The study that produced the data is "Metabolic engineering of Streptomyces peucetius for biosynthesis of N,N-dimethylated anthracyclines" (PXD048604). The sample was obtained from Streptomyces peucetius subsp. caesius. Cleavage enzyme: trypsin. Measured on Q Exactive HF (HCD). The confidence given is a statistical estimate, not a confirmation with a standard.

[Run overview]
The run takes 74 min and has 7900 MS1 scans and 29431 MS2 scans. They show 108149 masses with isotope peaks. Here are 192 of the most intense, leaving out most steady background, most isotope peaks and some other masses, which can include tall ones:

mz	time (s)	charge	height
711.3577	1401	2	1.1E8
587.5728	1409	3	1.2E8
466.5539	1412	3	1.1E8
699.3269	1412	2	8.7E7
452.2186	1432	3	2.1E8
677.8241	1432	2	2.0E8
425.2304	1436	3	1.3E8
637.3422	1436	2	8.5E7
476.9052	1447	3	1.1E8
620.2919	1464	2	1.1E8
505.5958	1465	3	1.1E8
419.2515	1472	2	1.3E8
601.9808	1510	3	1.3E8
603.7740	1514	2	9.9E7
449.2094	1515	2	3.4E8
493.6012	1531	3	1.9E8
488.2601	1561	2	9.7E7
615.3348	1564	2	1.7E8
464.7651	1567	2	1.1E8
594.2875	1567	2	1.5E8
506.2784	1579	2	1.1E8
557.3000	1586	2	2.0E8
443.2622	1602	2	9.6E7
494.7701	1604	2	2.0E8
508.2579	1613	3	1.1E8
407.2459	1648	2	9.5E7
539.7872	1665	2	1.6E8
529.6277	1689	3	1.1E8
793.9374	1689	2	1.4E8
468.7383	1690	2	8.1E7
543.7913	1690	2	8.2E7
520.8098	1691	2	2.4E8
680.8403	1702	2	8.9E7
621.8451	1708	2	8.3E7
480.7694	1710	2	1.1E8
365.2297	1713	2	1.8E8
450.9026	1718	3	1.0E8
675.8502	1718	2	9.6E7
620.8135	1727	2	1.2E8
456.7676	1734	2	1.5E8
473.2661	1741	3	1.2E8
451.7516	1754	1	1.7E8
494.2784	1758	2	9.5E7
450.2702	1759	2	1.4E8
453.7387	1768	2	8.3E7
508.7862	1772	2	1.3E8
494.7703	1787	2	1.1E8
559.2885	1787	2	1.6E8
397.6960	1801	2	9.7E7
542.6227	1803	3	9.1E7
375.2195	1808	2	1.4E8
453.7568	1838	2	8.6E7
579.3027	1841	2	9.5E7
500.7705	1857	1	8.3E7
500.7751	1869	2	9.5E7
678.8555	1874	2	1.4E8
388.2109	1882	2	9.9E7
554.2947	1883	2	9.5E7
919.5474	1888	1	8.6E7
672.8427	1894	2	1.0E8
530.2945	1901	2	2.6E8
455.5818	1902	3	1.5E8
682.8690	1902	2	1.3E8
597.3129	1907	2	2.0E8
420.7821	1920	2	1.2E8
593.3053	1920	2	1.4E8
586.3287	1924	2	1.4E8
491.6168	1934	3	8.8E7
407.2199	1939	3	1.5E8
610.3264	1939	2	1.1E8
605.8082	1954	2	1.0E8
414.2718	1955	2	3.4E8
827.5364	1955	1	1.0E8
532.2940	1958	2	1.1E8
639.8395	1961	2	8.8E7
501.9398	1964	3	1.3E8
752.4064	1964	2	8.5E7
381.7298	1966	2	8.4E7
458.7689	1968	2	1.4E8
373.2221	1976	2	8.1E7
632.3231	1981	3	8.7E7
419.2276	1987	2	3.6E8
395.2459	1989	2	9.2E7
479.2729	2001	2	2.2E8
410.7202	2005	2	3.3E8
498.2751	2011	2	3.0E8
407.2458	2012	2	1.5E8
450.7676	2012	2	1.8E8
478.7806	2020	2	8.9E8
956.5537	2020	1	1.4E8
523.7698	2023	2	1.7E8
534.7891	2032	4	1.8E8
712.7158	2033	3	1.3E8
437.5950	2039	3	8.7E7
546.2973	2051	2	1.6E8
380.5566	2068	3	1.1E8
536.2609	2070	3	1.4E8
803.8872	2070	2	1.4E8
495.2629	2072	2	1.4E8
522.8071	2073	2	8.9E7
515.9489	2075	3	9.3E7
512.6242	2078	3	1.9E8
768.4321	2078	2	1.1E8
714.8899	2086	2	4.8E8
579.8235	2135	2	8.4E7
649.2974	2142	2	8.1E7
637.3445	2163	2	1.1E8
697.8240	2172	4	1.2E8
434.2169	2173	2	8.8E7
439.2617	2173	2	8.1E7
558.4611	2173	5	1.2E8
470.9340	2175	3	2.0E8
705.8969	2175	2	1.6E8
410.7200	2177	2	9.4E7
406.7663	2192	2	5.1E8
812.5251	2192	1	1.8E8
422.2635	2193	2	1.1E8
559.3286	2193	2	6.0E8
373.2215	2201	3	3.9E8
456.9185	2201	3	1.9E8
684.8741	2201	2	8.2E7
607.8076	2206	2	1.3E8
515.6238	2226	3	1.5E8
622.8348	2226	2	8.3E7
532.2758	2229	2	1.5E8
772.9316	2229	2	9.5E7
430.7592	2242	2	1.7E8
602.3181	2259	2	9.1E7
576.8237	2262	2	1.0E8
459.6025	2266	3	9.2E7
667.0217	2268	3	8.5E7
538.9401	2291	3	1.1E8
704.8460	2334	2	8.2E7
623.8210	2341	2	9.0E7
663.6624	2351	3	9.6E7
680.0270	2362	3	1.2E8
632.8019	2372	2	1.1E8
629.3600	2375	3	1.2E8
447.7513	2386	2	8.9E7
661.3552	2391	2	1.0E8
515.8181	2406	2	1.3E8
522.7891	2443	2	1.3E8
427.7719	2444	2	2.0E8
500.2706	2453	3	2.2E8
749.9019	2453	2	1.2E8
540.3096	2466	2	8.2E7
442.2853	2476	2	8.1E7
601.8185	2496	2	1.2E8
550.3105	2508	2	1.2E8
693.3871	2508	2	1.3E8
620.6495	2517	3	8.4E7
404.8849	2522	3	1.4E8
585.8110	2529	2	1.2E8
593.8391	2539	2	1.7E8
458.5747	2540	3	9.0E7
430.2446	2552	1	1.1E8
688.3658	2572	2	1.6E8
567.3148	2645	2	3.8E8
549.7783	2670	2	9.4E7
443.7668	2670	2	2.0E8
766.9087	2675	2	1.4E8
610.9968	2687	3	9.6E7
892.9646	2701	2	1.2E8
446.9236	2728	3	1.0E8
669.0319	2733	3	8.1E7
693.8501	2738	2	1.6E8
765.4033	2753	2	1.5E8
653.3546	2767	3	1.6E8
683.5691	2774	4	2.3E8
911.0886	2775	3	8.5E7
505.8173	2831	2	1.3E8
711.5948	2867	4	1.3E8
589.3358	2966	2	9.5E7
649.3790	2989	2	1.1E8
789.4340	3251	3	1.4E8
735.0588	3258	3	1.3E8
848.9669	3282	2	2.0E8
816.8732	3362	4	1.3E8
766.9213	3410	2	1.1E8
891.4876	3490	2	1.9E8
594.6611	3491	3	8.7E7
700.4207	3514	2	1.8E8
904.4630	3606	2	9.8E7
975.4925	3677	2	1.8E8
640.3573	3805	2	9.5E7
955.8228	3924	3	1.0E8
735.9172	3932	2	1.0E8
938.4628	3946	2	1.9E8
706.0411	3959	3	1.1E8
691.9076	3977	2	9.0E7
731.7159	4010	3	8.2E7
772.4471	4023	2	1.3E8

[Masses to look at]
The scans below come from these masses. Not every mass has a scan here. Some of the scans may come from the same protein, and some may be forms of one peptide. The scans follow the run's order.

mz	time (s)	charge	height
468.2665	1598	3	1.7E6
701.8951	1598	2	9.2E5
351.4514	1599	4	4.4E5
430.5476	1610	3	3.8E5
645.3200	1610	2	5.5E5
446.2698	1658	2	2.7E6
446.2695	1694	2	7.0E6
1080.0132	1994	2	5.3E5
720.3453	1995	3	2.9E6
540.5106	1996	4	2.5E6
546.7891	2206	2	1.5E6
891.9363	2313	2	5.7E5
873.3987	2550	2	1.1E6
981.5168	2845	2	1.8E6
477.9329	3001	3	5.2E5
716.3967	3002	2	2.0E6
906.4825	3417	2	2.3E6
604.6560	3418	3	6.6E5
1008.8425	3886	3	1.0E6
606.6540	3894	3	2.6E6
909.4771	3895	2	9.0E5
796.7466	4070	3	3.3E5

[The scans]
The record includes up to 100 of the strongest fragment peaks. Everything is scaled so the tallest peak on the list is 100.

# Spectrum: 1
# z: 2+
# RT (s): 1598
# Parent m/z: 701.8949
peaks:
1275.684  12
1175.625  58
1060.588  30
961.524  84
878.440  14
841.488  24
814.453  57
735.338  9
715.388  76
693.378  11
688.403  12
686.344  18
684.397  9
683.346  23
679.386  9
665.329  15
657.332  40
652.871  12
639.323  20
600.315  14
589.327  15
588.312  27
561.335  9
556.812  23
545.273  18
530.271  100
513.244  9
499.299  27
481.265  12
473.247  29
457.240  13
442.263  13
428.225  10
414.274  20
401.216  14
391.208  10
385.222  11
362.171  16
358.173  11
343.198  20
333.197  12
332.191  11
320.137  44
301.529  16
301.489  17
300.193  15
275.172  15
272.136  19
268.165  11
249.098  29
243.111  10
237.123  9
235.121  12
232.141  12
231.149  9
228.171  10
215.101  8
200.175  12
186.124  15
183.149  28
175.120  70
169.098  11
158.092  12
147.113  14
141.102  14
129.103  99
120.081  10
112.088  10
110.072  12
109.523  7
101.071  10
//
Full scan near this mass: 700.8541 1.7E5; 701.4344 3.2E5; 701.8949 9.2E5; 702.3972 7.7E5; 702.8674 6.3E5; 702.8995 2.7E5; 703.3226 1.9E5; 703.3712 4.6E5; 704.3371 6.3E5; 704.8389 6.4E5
Match: KVDVFVK(cam)GPGSGR
Reliability: 0.90
Protein: Small ribosomal subunit protein uS11 (rpsK, A0ABY6ICE3)
Peaks accounted for:
m/z 175.120: y1
m/z 232.141: y2
m/z 473.247: y5
m/z 530.271: y6
m/z 715.388: y7
m/z 814.453: y8
m/z 961.524: y9
m/z 481.265: y9(2+)
m/z 1060.588: y10
m/z 1175.625: y11
m/z 588.312: y11(2+)
m/z 228.171: b2
m/z 343.198: b3
m/z 442.263: b4
m/z 688.403: b6
m/z 158.092: y1-NH3
m/z 513.244: y6-NH3
m/z 200.175: a2
m/z 414.274: a4
m/z 693.378: precursor-NH3(2+)
m/z 215.101: VD internal
m/z 362.171: DVF internal
m/z 112.088: immonium R-NH3
m/z 120.081: immonium F

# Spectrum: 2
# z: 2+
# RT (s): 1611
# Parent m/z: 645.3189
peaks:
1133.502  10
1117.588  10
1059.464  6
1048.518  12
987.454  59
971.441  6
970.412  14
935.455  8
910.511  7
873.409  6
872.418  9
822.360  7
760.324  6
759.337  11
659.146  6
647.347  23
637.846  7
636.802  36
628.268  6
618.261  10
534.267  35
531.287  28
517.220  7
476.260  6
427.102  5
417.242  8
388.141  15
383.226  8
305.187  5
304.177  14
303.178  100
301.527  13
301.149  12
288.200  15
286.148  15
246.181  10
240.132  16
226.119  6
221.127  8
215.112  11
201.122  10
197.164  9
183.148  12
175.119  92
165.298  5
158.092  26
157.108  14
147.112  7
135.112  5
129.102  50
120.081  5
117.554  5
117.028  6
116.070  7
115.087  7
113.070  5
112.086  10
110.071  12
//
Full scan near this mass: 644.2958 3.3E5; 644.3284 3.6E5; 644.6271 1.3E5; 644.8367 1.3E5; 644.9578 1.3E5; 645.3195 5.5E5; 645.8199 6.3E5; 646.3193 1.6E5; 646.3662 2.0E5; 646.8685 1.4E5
Match: RAC(cam)EELIDAGR
Reliability: 0.99
Protein: Pseudouridine synthase (OGH68_07635, A0ABY6I3M3)
Peaks accounted for:
m/z 175.119: y1
m/z 303.178: y3
m/z 531.287: y5
m/z 517.220: b4
m/z 759.337: b6
m/z 872.418: b7
m/z 987.454: b8
m/z 157.108: y1-H2O
m/z 158.092: y1-NH3
m/z 215.112: y2-NH3
m/z 286.148: y3-NH3
m/z 970.412: b8-NH3
m/z 636.802: precursor-NH3(2+)
m/z 112.086: immonium R-NH3

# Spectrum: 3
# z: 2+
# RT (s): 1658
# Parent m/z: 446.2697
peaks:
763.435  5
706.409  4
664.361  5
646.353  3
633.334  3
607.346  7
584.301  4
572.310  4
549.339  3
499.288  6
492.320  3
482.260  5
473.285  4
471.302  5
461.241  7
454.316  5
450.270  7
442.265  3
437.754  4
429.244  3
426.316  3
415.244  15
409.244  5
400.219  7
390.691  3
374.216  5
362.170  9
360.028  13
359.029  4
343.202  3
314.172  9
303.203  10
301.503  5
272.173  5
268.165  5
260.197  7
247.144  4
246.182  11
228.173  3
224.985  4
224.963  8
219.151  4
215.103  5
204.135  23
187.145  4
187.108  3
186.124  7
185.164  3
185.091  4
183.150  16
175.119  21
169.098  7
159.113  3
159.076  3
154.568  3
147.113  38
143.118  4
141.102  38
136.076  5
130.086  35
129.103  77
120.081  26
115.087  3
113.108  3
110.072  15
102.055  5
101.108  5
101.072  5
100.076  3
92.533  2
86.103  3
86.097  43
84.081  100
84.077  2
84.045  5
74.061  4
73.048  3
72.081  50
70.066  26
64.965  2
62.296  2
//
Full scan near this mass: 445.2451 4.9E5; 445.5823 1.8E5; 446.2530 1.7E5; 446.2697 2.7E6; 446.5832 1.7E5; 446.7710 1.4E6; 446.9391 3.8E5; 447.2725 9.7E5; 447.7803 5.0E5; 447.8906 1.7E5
Match: (cam)-KVDVFVK
Reliability: 0.40
Close rivals: K(cam)VDVFVK (confidence 0.35)
The peaks do not settle the modification site.
Protein: Small ribosomal subunit protein uS11 (rpsK, A0ABY6ICE3), if the peptide is right
Peaks accounted for under the best match:
m/z 147.113: y1
m/z 246.182: y2
m/z 492.320: y4
m/z 607.346: y5
m/z 706.409: y6
m/z 186.124: b1
m/z 400.219: b3
m/z 499.288: b4
m/z 646.353: b5
m/z 129.103: y1-H2O
m/z 130.086: y1-NH3
m/z 228.173: y2-H2O
m/z 268.165: b2-NH3
m/z 482.260: b4-NH3
m/z 437.754: precursor-NH3(2+)
m/z 314.172: VDV internal
m/z 362.170: DVF internal
m/z 461.241: VDVF internal
m/z 72.081: immonium V
m/z 84.081: immonium K-NH3
m/z 101.108: immonium K
m/z 120.081: immonium F

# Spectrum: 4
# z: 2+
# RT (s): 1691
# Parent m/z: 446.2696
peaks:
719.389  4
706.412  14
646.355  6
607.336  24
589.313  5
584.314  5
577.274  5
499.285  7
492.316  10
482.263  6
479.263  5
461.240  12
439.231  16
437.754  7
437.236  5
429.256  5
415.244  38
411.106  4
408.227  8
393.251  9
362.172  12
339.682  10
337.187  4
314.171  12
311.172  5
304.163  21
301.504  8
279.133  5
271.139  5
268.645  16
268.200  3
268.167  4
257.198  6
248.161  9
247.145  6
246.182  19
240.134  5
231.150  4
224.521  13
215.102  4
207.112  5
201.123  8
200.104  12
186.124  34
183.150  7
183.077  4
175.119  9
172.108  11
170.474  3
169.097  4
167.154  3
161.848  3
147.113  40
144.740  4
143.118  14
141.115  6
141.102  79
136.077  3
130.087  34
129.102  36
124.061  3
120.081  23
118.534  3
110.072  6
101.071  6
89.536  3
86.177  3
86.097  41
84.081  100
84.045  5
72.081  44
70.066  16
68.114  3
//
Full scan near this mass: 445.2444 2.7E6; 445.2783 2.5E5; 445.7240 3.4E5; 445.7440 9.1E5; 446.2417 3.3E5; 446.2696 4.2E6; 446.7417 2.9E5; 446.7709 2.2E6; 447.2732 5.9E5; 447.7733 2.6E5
Match: (cam)-KVDVFVK
Reliability: 0.55
Close rivals: K(cam)VDVFVK (confidence 0.35)
The peaks do not settle the modification site.
Protein: Small ribosomal subunit protein uS11 (rpsK, A0ABY6ICE3)
Peaks accounted for under the best match:
m/z 147.113: y1
m/z 246.182: y2
m/z 393.251: y3
m/z 492.316: y4
m/z 607.336: y5
m/z 706.412: y6
m/z 186.124: b1
m/z 499.285: b4
m/z 646.355: b5
m/z 129.102: y1-H2O
m/z 130.087: y1-NH3
m/z 268.167: b2-NH3
m/z 482.263: b4-NH3
m/z 257.198: a2
m/z 437.754: precursor-NH3(2+)
m/z 314.171: VDV internal
m/z 362.172: DVF internal
m/z 461.240: VDVF internal
m/z 72.081: immonium V
m/z 84.081: immonium K-NH3
m/z 120.081: immonium F

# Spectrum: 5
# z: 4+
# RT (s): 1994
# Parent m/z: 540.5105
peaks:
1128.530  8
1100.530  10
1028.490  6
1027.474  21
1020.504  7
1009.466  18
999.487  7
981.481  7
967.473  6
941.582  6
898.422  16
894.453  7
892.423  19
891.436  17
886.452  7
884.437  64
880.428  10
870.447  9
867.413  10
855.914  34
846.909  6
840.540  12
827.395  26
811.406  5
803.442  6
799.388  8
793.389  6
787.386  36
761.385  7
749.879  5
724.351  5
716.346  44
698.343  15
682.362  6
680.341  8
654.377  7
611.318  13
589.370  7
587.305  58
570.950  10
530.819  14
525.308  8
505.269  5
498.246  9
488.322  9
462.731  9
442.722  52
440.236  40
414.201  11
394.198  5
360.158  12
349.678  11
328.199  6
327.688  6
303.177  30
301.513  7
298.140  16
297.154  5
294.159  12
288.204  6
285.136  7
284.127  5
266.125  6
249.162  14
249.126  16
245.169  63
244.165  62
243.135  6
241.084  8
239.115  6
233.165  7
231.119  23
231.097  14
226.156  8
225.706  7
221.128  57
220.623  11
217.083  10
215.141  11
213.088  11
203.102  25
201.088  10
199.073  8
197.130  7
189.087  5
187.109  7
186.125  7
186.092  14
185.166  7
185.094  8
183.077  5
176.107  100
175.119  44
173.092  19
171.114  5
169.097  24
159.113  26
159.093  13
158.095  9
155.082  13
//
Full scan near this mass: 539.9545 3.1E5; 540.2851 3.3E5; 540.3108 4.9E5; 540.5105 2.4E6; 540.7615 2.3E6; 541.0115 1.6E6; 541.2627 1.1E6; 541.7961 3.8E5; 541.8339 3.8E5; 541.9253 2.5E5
Match: FTEAPDRLESEPAEFHQR
Reliability: 0.99
Protein: Thymidylate kinase (tmk, A0ABY6IA16)
Peaks accounted for:
m/z 175.119: y1
m/z 303.177: y2
m/z 440.236: y3
m/z 220.623: y3(2+)
m/z 587.305: y4
m/z 294.159: y4(2+)
m/z 716.346: y5
m/z 787.386: y6
m/z 394.198: y6(2+)
m/z 884.437: y7
m/z 442.722: y7(2+)
m/z 1100.530: y9
m/z 749.879: y12(2+)
m/z 855.914: y14(2+)
m/z 570.950: y14(3+)
m/z 891.436: y15(2+)
m/z 249.126: b2
m/z 158.095: y1-NH3
m/z 698.343: y5-H2O
m/z 349.678: y5-H2O(2+)
m/z 867.413: y7-NH3
m/z 498.246: y8-H2O(2+)
m/z 846.909: y14-H2O(2+)
m/z 360.158: b3-H2O
m/z 799.388: b7-H2O
m/z 1128.530: b10-H2O
m/z 221.128: a2
m/z 169.097: AP internal
m/z 173.092: EA-CO internal
m/z 183.077: EA-H2O internal
m/z 185.094: PD-CO internal
m/z 189.087: ES-CO internal
m/z 199.073: ES-H2O internal
m/z 201.088: EA internal
m/z 203.102: TE-CO internal
m/z 213.088: PD internal
m/z 215.141: LE-CO internal
m/z 217.083: ES internal
m/z 231.097: TE internal
m/z 243.135: LE internal
m/z 266.125: HQ internal
m/z 284.127: APD internal
m/z 285.136: FH internal
m/z 298.140: EAP internal
m/z 611.318: PDRLE internal

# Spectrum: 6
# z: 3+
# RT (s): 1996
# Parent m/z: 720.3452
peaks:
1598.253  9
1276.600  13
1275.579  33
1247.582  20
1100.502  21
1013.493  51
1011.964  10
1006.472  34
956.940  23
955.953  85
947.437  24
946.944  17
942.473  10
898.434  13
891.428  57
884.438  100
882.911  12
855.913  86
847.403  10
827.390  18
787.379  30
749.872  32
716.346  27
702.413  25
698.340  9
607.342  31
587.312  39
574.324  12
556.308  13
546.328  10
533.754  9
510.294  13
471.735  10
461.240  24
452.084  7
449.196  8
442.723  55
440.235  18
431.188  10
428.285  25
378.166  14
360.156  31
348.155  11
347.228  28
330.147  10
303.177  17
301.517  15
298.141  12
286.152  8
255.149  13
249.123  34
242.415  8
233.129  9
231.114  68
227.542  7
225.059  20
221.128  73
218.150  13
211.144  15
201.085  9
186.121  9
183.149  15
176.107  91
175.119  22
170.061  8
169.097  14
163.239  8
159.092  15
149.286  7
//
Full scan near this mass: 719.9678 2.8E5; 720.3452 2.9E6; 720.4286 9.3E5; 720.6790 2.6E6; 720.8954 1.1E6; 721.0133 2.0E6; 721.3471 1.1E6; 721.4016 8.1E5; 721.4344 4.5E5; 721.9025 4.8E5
The same neutral mass as scan 5, in a different charge state and at about the same time. Shared peaks include scan 5's y4, y5, y6, y7, y7(2+), y12(2+), y14(2+) and y15(2+).
Match: FTEAPDRLESEPAEFHQR
Reliability: 0.99
Protein: Thymidylate kinase (tmk, A0ABY6IA16)
Peaks accounted for:
m/z 175.119: y1
m/z 303.177: y2
m/z 440.235: y3
m/z 587.312: y4
m/z 716.346: y5
m/z 787.379: y6
m/z 884.438: y7
m/z 442.723: y7(2+)
m/z 1013.493: y8
m/z 1100.502: y9
m/z 749.872: y12(2+)
m/z 855.913: y14(2+)
m/z 891.428: y15(2+)
m/z 955.953: y16(2+)
m/z 1006.472: y17(2+)
m/z 249.123: b2
m/z 378.166: b3
m/z 449.196: b4
m/z 1275.579: b11
m/z 286.152: y2-NH3
m/z 698.340: y5-H2O
m/z 847.403: y14-NH3(2+)
m/z 882.911: y15-NH3(2+)
m/z 946.944: y16-H2O(2+)
m/z 947.437: y16-NH3(2+)
m/z 231.114: b2-H2O
m/z 360.156: b3-H2O
m/z 431.188: b4-H2O
m/z 221.128: a2
m/z 1247.582: a11
m/z 169.097: AP internal
m/z 201.085: EA internal
m/z 298.141: EAP internal
m/z 330.147: AEF-H2O internal
m/z 348.155: AEF internal

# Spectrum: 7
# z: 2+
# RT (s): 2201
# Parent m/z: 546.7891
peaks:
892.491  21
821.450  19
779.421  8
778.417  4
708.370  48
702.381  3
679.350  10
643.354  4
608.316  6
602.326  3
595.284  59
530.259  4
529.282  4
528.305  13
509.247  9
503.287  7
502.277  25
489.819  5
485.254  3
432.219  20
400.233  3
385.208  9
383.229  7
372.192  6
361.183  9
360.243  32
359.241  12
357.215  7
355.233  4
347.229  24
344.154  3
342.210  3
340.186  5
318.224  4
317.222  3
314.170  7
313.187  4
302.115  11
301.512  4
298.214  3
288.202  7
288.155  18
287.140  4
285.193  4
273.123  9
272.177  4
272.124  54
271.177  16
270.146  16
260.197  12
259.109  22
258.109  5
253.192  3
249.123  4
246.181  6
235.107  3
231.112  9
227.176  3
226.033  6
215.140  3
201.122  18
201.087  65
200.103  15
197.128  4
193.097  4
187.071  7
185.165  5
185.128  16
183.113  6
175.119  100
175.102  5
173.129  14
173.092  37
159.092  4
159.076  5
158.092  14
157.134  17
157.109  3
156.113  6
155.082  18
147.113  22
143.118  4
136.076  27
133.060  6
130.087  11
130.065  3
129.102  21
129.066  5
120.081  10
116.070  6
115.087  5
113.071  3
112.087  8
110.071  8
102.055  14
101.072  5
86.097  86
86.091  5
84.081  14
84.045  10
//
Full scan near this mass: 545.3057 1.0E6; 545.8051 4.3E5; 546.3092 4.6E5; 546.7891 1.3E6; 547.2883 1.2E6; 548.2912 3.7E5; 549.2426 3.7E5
Match: AEALLYAADR
Reliability: 0.99
Protein: Thymidylate kinase (tmk, A0ABY6IA16)
Peaks accounted for:
m/z 175.119: y1
m/z 361.183: y3
m/z 432.219: y4
m/z 595.284: y5
m/z 708.370: y6
m/z 821.450: y7
m/z 892.491: y8
m/z 201.087: b2
m/z 272.124: b3
m/z 385.208: b4
m/z 157.109: y1-H2O
m/z 158.092: y1-NH3
m/z 273.123: y2-NH3
m/z 344.154: y3-NH3
m/z 173.092: a2
m/z 357.215: a4
m/z 157.134: AL-CO internal
m/z 159.076: AD-CO internal
m/z 185.128: AL internal
m/z 187.071: AD internal
m/z 227.176: LL internal
m/z 235.107: YA internal
m/z 258.109: AAD internal
m/z 298.214: ALL internal
m/z 314.170: EAL internal
m/z 84.045: immonium E-H2O
m/z 86.097: immonium L/I
m/z 102.055: immonium E
m/z 112.087: immonium R-NH3
m/z 136.076: immonium Y

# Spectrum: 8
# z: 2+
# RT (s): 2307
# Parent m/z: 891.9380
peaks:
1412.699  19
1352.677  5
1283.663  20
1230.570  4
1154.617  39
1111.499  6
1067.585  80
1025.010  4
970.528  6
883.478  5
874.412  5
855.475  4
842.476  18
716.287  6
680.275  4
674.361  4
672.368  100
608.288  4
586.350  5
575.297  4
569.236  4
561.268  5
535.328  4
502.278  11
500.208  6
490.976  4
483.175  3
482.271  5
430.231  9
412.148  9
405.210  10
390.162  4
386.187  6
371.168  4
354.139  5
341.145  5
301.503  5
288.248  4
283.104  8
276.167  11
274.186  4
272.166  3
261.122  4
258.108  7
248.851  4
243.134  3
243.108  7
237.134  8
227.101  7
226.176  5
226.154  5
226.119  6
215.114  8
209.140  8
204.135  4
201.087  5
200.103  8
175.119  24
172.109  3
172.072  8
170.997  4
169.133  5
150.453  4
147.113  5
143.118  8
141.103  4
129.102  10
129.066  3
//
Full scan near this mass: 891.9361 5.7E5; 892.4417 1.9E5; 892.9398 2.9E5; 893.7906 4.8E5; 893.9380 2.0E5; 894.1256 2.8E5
Match: GGGAQEESPQGLPGLTER
Reliability: 0.99
Peaks accounted for:
m/z 175.119: y1
m/z 405.210: y3
m/z 672.368: y6
m/z 842.476: y8
m/z 970.528: y9
m/z 1067.585: y10
m/z 1154.617: y11
m/z 1283.663: y12
m/z 1412.699: y13
m/z 172.072: b3
m/z 243.108: b4
m/z 371.168: b5
m/z 500.208: b6
m/z 716.287: b8
m/z 1111.499: b12
m/z 354.139: b5-NH3
m/z 215.114: a4
m/z 129.066: GA internal
m/z 172.109: AQ-CO internal
m/z 200.103: AQ internal
m/z 226.119: PQ internal
m/z 258.108: QE internal

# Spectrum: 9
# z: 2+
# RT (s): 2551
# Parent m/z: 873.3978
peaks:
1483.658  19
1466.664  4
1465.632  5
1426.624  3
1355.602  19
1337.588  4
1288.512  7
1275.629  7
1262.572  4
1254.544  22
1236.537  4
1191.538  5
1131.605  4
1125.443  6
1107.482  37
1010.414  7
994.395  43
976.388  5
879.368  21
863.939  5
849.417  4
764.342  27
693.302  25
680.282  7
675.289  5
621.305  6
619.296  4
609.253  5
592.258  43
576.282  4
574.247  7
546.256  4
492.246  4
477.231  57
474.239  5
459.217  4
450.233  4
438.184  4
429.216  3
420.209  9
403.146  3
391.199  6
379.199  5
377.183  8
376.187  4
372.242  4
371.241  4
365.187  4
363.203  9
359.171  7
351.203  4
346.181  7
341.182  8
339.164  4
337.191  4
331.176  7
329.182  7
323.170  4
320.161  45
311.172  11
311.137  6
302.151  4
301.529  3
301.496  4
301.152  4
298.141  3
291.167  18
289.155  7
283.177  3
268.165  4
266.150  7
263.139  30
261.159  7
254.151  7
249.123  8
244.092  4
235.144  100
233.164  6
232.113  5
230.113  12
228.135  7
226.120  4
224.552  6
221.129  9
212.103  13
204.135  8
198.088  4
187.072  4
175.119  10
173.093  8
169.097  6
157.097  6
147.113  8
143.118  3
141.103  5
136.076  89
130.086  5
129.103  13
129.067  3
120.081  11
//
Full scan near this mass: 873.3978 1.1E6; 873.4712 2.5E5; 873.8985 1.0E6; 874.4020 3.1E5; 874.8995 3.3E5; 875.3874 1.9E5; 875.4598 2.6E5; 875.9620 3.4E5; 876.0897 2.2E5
Match: unknown

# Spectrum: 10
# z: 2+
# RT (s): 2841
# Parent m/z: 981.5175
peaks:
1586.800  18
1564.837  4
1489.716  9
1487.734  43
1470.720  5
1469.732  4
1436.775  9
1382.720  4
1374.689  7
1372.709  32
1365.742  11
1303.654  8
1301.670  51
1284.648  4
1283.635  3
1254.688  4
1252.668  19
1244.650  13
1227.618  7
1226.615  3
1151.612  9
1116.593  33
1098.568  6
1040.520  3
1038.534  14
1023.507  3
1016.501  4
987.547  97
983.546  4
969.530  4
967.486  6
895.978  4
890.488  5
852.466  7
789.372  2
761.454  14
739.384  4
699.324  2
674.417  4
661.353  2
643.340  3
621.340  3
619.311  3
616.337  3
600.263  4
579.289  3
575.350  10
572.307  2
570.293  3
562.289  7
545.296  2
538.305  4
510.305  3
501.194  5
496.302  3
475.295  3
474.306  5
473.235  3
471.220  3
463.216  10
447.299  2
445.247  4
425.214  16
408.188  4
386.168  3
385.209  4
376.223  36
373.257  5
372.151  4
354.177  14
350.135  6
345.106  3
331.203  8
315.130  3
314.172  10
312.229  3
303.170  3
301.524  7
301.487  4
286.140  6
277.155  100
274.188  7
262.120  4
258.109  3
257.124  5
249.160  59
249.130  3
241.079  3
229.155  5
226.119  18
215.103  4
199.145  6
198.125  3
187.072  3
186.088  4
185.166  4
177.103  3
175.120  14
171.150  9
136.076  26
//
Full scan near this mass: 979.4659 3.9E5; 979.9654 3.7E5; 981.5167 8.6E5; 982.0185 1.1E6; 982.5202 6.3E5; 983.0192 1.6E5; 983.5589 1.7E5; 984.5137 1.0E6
Match: YLVVDAGQEPESVTTVVR
Reliability: 0.99
Protein: Thymidylate kinase (tmk, A0ABY6IA16)
Peaks accounted for:
m/z 175.120: y1
m/z 274.188: y2
m/z 373.257: y3
m/z 474.306: y4
m/z 575.350: y5
m/z 674.417: y6
m/z 761.454: y7
m/z 890.488: y8
m/z 987.547: y9
m/z 1116.593: y10
m/z 1244.650: y11
m/z 1301.670: y12
m/z 1372.709: y13
m/z 1487.734: y14
m/z 1586.800: y15
m/z 277.155: b2
m/z 376.223: b3
m/z 475.295: b4
m/z 661.353: b6
m/z 969.530: y9-H2O
m/z 1098.568: y10-H2O
m/z 1227.618: y11-NH3
m/z 1284.648: y12-NH3
m/z 1469.732: y14-H2O
m/z 572.307: b5-H2O
m/z 643.340: b6-H2O
m/z 1470.720: b14-H2O
m/z 249.160: a2
m/z 447.299: a4
m/z 171.150: VV-CO internal
m/z 186.088: GQ internal
m/z 187.072: DA internal
m/z 199.145: VV internal
m/z 215.103: VD internal
m/z 257.124: AGQ internal
m/z 258.109: QE internal
m/z 286.140: VDA internal
m/z 312.229: LVV internal
m/z 314.172: VVD internal
m/z 315.130: GQE internal
m/z 372.151: DAGQ internal
m/z 385.209: VVDA internal
m/z 386.168: AGQE internal
m/z 136.076: immonium Y

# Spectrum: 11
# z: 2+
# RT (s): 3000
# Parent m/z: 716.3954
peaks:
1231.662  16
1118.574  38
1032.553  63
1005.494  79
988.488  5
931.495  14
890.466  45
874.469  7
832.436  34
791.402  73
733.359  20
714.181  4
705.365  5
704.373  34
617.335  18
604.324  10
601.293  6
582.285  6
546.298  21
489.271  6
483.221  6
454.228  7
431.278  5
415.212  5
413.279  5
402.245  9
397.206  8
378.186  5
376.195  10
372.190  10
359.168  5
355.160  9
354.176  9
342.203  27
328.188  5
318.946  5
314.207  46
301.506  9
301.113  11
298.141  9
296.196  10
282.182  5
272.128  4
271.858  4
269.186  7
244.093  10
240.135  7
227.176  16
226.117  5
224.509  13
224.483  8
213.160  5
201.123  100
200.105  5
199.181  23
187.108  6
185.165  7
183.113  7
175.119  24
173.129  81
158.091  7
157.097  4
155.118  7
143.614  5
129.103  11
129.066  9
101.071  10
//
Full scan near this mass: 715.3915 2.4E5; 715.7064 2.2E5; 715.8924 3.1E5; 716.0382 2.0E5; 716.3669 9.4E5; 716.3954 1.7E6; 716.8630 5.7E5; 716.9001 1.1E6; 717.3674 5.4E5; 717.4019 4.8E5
Match: SILLDVSSAGLSNR
Reliability: 0.99
Protein: Thymidylate kinase (tmk, A0ABY6IA16)
Peaks accounted for:
m/z 175.119: y1
m/z 376.195: y3
m/z 489.271: y4
m/z 546.298: y5
m/z 617.335: y6
m/z 704.373: y7
m/z 791.402: y8
m/z 890.466: y9
m/z 1005.494: y10
m/z 1118.574: y11
m/z 1231.662: y12
m/z 201.123: b2
m/z 314.207: b3
m/z 158.091: y1-NH3
m/z 359.168: y3-NH3
m/z 183.113: b2-H2O
m/z 296.196: b3-H2O
m/z 173.129: a2
m/z 101.071: AG-CO internal
m/z 129.066: AG internal
m/z 187.108: VS internal
m/z 199.181: IL-CO internal
m/z 227.176: IL internal
m/z 328.188: LDV internal
m/z 342.203: LLD internal
m/z 372.190: GLSN internal

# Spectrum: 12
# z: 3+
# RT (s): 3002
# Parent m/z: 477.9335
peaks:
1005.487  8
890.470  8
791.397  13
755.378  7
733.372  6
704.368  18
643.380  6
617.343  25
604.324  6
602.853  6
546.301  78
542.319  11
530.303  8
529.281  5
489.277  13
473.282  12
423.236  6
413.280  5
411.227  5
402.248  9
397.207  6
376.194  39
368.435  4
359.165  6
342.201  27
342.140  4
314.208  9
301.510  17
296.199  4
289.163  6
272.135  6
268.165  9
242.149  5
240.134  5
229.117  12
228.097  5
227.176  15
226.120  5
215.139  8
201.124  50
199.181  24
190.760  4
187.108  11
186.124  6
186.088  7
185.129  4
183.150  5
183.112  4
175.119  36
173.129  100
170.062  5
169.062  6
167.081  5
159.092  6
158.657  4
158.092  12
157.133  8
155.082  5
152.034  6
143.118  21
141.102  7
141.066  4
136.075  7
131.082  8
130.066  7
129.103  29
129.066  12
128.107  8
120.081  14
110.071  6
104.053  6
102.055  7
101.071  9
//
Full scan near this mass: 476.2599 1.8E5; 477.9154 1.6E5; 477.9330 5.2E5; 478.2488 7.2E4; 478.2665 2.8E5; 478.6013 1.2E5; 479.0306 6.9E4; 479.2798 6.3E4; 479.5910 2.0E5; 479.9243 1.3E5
Same neutral mass as scan 11, in a different charge state and at about the same time. The peaks in common include that scan's y3, y4, y5, y6, y7, y8, y9 and y10.
Match: SILLDVSSAGLSNR
Reliability: 0.99
Protein: Thymidylate kinase (tmk, A0ABY6IA16)
Peaks accounted for:
m/z 175.119: y1
m/z 289.163: y2
m/z 376.194: y3
m/z 489.277: y4
m/z 546.301: y5
m/z 617.343: y6
m/z 704.368: y7
m/z 791.397: y8
m/z 890.470: y9
m/z 1005.487: y10
m/z 411.227: y12(3+)
m/z 201.124: b2
m/z 314.208: b3
m/z 542.319: b5
m/z 158.092: y1-NH3
m/z 272.135: y2-NH3
m/z 359.165: y3-NH3
m/z 183.112: b2-H2O
m/z 296.199: b3-H2O
m/z 173.129: a2
m/z 101.071: AG-CO internal
m/z 129.066: AG internal
m/z 187.108: VS internal
m/z 199.181: IL-CO internal
m/z 227.176: IL internal
m/z 229.117: LD internal
m/z 242.149: AGL internal
m/z 342.201: LLD internal

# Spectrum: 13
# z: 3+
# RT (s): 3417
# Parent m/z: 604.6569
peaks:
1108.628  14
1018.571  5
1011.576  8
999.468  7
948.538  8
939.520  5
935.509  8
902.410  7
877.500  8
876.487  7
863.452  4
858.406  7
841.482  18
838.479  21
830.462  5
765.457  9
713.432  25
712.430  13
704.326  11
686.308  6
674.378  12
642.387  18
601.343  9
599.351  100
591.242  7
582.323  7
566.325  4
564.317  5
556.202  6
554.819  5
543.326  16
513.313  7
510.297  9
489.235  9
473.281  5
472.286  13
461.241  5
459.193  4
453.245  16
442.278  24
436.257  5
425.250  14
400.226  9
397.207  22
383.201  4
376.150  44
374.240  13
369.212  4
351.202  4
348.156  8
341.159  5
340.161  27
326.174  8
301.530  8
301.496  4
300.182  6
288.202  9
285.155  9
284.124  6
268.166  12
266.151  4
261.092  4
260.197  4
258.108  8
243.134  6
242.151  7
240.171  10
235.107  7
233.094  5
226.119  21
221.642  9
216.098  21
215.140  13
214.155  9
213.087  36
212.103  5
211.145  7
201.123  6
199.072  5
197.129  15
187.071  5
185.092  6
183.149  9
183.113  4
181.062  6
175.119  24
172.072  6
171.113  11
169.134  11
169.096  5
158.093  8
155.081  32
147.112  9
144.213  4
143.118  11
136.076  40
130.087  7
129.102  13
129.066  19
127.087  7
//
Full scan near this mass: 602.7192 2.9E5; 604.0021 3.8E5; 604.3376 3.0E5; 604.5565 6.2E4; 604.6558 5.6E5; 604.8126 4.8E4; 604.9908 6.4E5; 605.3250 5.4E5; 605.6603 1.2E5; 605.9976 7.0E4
Match: TNPDYLPGIELPQNLK
Reliability: 0.99
Peaks accounted for:
m/z 147.112: y1
m/z 260.197: y2
m/z 374.240: y3
m/z 599.351: y5
m/z 300.182: y5(2+)
m/z 712.430: y6
m/z 841.482: y7
m/z 1011.576: y9
m/z 1108.628: y10
m/z 554.819: y10(2+)
m/z 216.098: b2
m/z 591.242: b5
m/z 704.326: b6
m/z 858.406: b8
m/z 129.102: y1-H2O
m/z 130.087: y1-NH3
m/z 582.323: y5-NH3
m/z 199.072: b2-NH3
m/z 686.308: b6-H2O
m/z 285.155: a3
m/z 268.166: LPG internal
m/z 340.161: PQN internal
m/z 376.150: PDY internal
m/z 397.207: PGIE internal
m/z 453.245: LPQN internal
m/z 489.235: PDYL internal
m/z 136.076: immonium Y

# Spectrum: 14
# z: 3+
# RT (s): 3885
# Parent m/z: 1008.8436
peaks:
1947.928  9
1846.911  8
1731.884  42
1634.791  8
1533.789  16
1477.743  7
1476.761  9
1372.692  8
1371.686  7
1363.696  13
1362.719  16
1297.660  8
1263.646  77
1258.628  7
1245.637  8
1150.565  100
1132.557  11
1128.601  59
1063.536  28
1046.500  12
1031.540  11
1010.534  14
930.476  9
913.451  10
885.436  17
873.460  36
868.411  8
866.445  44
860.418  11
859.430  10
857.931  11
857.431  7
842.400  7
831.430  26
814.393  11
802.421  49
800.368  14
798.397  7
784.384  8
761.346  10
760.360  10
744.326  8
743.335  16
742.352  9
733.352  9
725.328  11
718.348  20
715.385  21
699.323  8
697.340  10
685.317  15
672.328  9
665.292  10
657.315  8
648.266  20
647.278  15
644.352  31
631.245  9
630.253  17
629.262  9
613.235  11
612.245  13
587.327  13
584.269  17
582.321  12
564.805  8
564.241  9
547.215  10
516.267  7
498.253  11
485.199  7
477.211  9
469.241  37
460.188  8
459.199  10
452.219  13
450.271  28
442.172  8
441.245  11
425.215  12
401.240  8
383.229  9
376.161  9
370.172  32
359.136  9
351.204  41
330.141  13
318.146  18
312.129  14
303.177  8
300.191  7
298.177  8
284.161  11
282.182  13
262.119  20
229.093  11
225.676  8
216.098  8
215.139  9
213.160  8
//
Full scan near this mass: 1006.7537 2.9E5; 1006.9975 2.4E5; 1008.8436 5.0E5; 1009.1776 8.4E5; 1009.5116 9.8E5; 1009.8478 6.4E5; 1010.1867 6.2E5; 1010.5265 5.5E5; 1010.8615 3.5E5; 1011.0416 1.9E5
Match: STFNNTIVSITDPTGNVISW(kyn)ASAGHVGFK
Reliability: 0.90
Protein: Small ribosomal subunit protein uS11 (rpsK, A0ABY6ICE3)
Peaks accounted for:
m/z 351.204: y3
m/z 450.271: y4
m/z 587.327: y5
m/z 644.352: y6
m/z 715.385: y7
m/z 802.421: y8
m/z 873.460: y9
m/z 1063.536: y10
m/z 1150.565: y11
m/z 1263.646: y12
m/z 1362.719: y13
m/z 1476.761: y14
m/z 1533.789: y15
m/z 1731.884: y17
m/z 866.445: y17(2+)
m/z 1846.911: y18
m/z 564.241: b5
m/z 665.292: b6
m/z 1046.500: y10-NH3
m/z 1132.557: y11-H2O
m/z 1245.637: y12-H2O
m/z 857.931: y17-NH3(2+)
m/z 318.146: b3-H2O
m/z 547.215: b5-NH3
m/z 647.278: b6-H2O
m/z 648.266: b6-NH3
m/z 760.360: b7-H2O
m/z 761.346: b7-NH3
m/z 859.430: b8-H2O
m/z 860.418: b8-NH3
m/z 213.160: IV internal
m/z 215.139: TI internal
m/z 216.098: NT internal
m/z 229.093: NN internal
m/z 262.119: FN internal
m/z 282.182: IVS-H2O internal
m/z 300.191: IVS internal
m/z 312.129: NNT-H2O internal
m/z 330.141: NNT internal
m/z 370.172: PTGN internal
m/z 376.161: FNN internal
m/z 401.240: TIVS internal
m/z 469.241: PTGNV internal
m/z 477.211: TFNN internal
m/z 582.321: PTGNVI internal

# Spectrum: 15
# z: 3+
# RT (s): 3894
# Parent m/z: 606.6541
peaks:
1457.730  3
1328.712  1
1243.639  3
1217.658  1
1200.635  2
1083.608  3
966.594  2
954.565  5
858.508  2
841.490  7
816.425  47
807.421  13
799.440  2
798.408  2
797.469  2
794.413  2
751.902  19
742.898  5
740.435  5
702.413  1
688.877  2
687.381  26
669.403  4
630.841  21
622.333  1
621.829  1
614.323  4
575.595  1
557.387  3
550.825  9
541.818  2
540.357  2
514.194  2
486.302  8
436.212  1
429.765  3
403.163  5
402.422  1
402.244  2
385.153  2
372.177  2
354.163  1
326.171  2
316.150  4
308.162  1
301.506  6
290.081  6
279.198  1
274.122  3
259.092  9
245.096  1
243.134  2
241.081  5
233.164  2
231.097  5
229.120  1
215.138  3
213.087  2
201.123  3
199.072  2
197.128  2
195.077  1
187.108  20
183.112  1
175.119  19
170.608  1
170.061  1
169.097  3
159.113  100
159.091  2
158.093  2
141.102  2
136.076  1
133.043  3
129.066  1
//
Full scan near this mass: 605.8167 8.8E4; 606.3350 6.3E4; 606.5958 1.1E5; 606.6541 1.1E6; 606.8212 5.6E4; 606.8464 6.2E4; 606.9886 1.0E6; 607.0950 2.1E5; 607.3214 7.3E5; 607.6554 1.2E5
Match: SVEELC(cam)ELTAELLRR
Reliability: 0.99
Peaks accounted for:
m/z 175.119: y1
m/z 557.387: y4
m/z 279.198: y4(2+)
m/z 858.508: y7
m/z 429.765: y7(2+)
m/z 486.302: y8(2+)
m/z 550.825: y9(2+)
m/z 630.841: y10(2+)
m/z 687.381: y11(2+)
m/z 751.902: y12(2+)
m/z 816.425: y13(2+)
m/z 187.108: b2
m/z 316.150: b3
m/z 158.093: y1-NH3
m/z 540.357: y4-NH3
m/z 669.403: y5-NH3
m/z 740.435: y6-NH3
m/z 841.490: y7-NH3
m/z 954.565: y8-NH3
m/z 1083.608: y9-NH3
m/z 541.818: y9-H2O(2+)
m/z 1243.639: y10-NH3
m/z 621.829: y10-H2O(2+)
m/z 622.333: y10-NH3(2+)
m/z 742.898: y12-H2O(2+)
m/z 807.421: y13-H2O(2+)
m/z 169.097: b2-H2O
m/z 159.113: a2
m/z 197.128: LT-H2O internal
m/z 201.123: VE-CO internal
m/z 215.138: LT internal
m/z 229.120: VE internal
m/z 231.097: EE-CO internal
m/z 241.081: EE-H2O internal
m/z 243.134: EL internal
m/z 259.092: EE internal
m/z 274.122: LC(cam) internal
m/z 290.081: C(cam)E internal
m/z 354.163: EEL-H2O internal
m/z 372.177: EEL internal
m/z 385.153: ELC(cam)-H2O internal
m/z 403.163: ELC(cam) internal
m/z 133.043: immonium C(cam)

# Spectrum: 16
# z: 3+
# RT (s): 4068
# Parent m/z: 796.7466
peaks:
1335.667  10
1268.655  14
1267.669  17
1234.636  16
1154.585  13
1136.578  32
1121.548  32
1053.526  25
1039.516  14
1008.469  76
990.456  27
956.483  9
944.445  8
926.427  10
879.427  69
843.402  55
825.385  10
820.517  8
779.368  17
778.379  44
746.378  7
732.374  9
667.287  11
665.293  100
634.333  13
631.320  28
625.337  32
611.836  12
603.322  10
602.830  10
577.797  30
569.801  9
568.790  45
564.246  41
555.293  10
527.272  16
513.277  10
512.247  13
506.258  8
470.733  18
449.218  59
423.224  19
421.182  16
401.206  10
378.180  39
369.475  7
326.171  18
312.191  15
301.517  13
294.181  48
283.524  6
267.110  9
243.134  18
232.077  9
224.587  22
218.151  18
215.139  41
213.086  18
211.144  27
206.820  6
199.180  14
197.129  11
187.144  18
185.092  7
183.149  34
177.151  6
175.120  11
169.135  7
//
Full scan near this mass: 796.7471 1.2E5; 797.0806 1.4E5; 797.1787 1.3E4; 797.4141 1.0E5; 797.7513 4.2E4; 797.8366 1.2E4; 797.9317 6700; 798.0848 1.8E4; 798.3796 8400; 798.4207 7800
Match: GPEHPLPDPLTLLETLTDAC(cam)AK
Reliability: 0.99
Protein: Bifunctional DNA primase/polymerase (OGH68_10000, A0ABY6I4G8)
Peaks accounted for:
m/z 218.151: y2
m/z 378.180: y3
m/z 449.218: y4
m/z 564.246: y5
m/z 665.293: y6
m/z 778.379: y7
m/z 879.427: y8
m/z 1008.469: y9
m/z 1121.548: y10
m/z 1234.636: y11
m/z 1335.667: y12
m/z 421.182: b4
m/z 631.320: b6
m/z 843.402: b8
m/z 470.733: b9(2+)
m/z 1053.526: b10
m/z 527.272: b10(2+)
m/z 1154.585: b11
m/z 577.797: b11(2+)
m/z 1267.669: b12
m/z 634.333: b12(2+)
m/z 990.456: y9-H2O
m/z 825.385: b8-H2O
m/z 1136.578: b11-H2O
m/z 568.790: b11-H2O(2+)
m/z 625.337: b12-H2O(2+)
m/z 603.322: a6
m/z 183.149: PL-CO internal
m/z 185.092: PD-CO internal
m/z 187.144: LT-CO internal
m/z 197.129: LT-H2O internal
m/z 211.144: PL internal
m/z 213.086: PD internal
m/z 215.139: LT internal
m/z 232.077: AC(cam) internal
m/z 243.134: LE internal
m/z 267.110: EH internal
m/z 294.181: PLT-H2O internal
m/z 312.191: PLT internal
m/z 326.171: LPD internal
m/z 401.206: LTDA internal
m/z 423.224: PLPD internal

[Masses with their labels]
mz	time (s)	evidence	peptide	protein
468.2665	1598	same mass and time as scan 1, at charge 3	KVDVFVK(cam)GPGSGR	rpsK
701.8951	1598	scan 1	KVDVFVK(cam)GPGSGR	rpsK
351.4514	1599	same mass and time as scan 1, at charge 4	KVDVFVK(cam)GPGSGR	rpsK
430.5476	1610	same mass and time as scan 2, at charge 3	RAC(cam)EELIDAGR	Pseudouridine synthase (A0ABY6I3M3)
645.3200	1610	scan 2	RAC(cam)EELIDAGR	Pseudouridine synthase (A0ABY6I3M3)
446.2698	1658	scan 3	(cam)-KVDVFVK (only a guess)	rpsK, if the peptide is right
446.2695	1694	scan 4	(cam)-KVDVFVK (site uncertain)	rpsK
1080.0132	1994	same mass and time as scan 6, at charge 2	FTEAPDRLESEPAEFHQR	tmk
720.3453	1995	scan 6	FTEAPDRLESEPAEFHQR	tmk
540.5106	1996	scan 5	FTEAPDRLESEPAEFHQR	tmk
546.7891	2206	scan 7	AEALLYAADR	tmk
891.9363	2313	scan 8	GGGAQEESPQGLPGLTER	-
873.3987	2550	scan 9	unknown	-
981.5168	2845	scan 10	YLVVDAGQEPESVTTVVR	tmk
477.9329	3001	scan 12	SILLDVSSAGLSNR	tmk
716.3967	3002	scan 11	SILLDVSSAGLSNR	tmk
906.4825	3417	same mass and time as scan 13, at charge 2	TNPDYLPGIELPQNLK	-
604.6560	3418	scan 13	TNPDYLPGIELPQNLK	-
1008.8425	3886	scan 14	STFNNTIVSITDPTGNVISW(kyn)ASAGHVGFK	rpsK
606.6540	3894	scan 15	SVEELC(cam)ELTAELLRR	-
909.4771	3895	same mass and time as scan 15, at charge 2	SVEELC(cam)ELTAELLRR	-
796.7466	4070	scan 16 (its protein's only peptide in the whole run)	GPEHPLPDPLTLLETLTDAC(cam)AK	Bifunctional DNA primase/polymerase (A0ABY6I4G8) (rests on one peptide)

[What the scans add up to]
- Scans 1, 4 and 14: 3 peptides of Small ribosomal subunit protein uS11 (rpsK, A0ABY6ICE3). These scans cover residues 30-58 and 86-98 of its 134 residues. Scan 3 may belong here too.
- Scans 5, 6, 7, 10, 11 and 12: 4 peptides of Thymidylate kinase (tmk, A0ABY6IA16). These scans cover residues 569-592, 664-681 and 697-714 of its 1039 residues.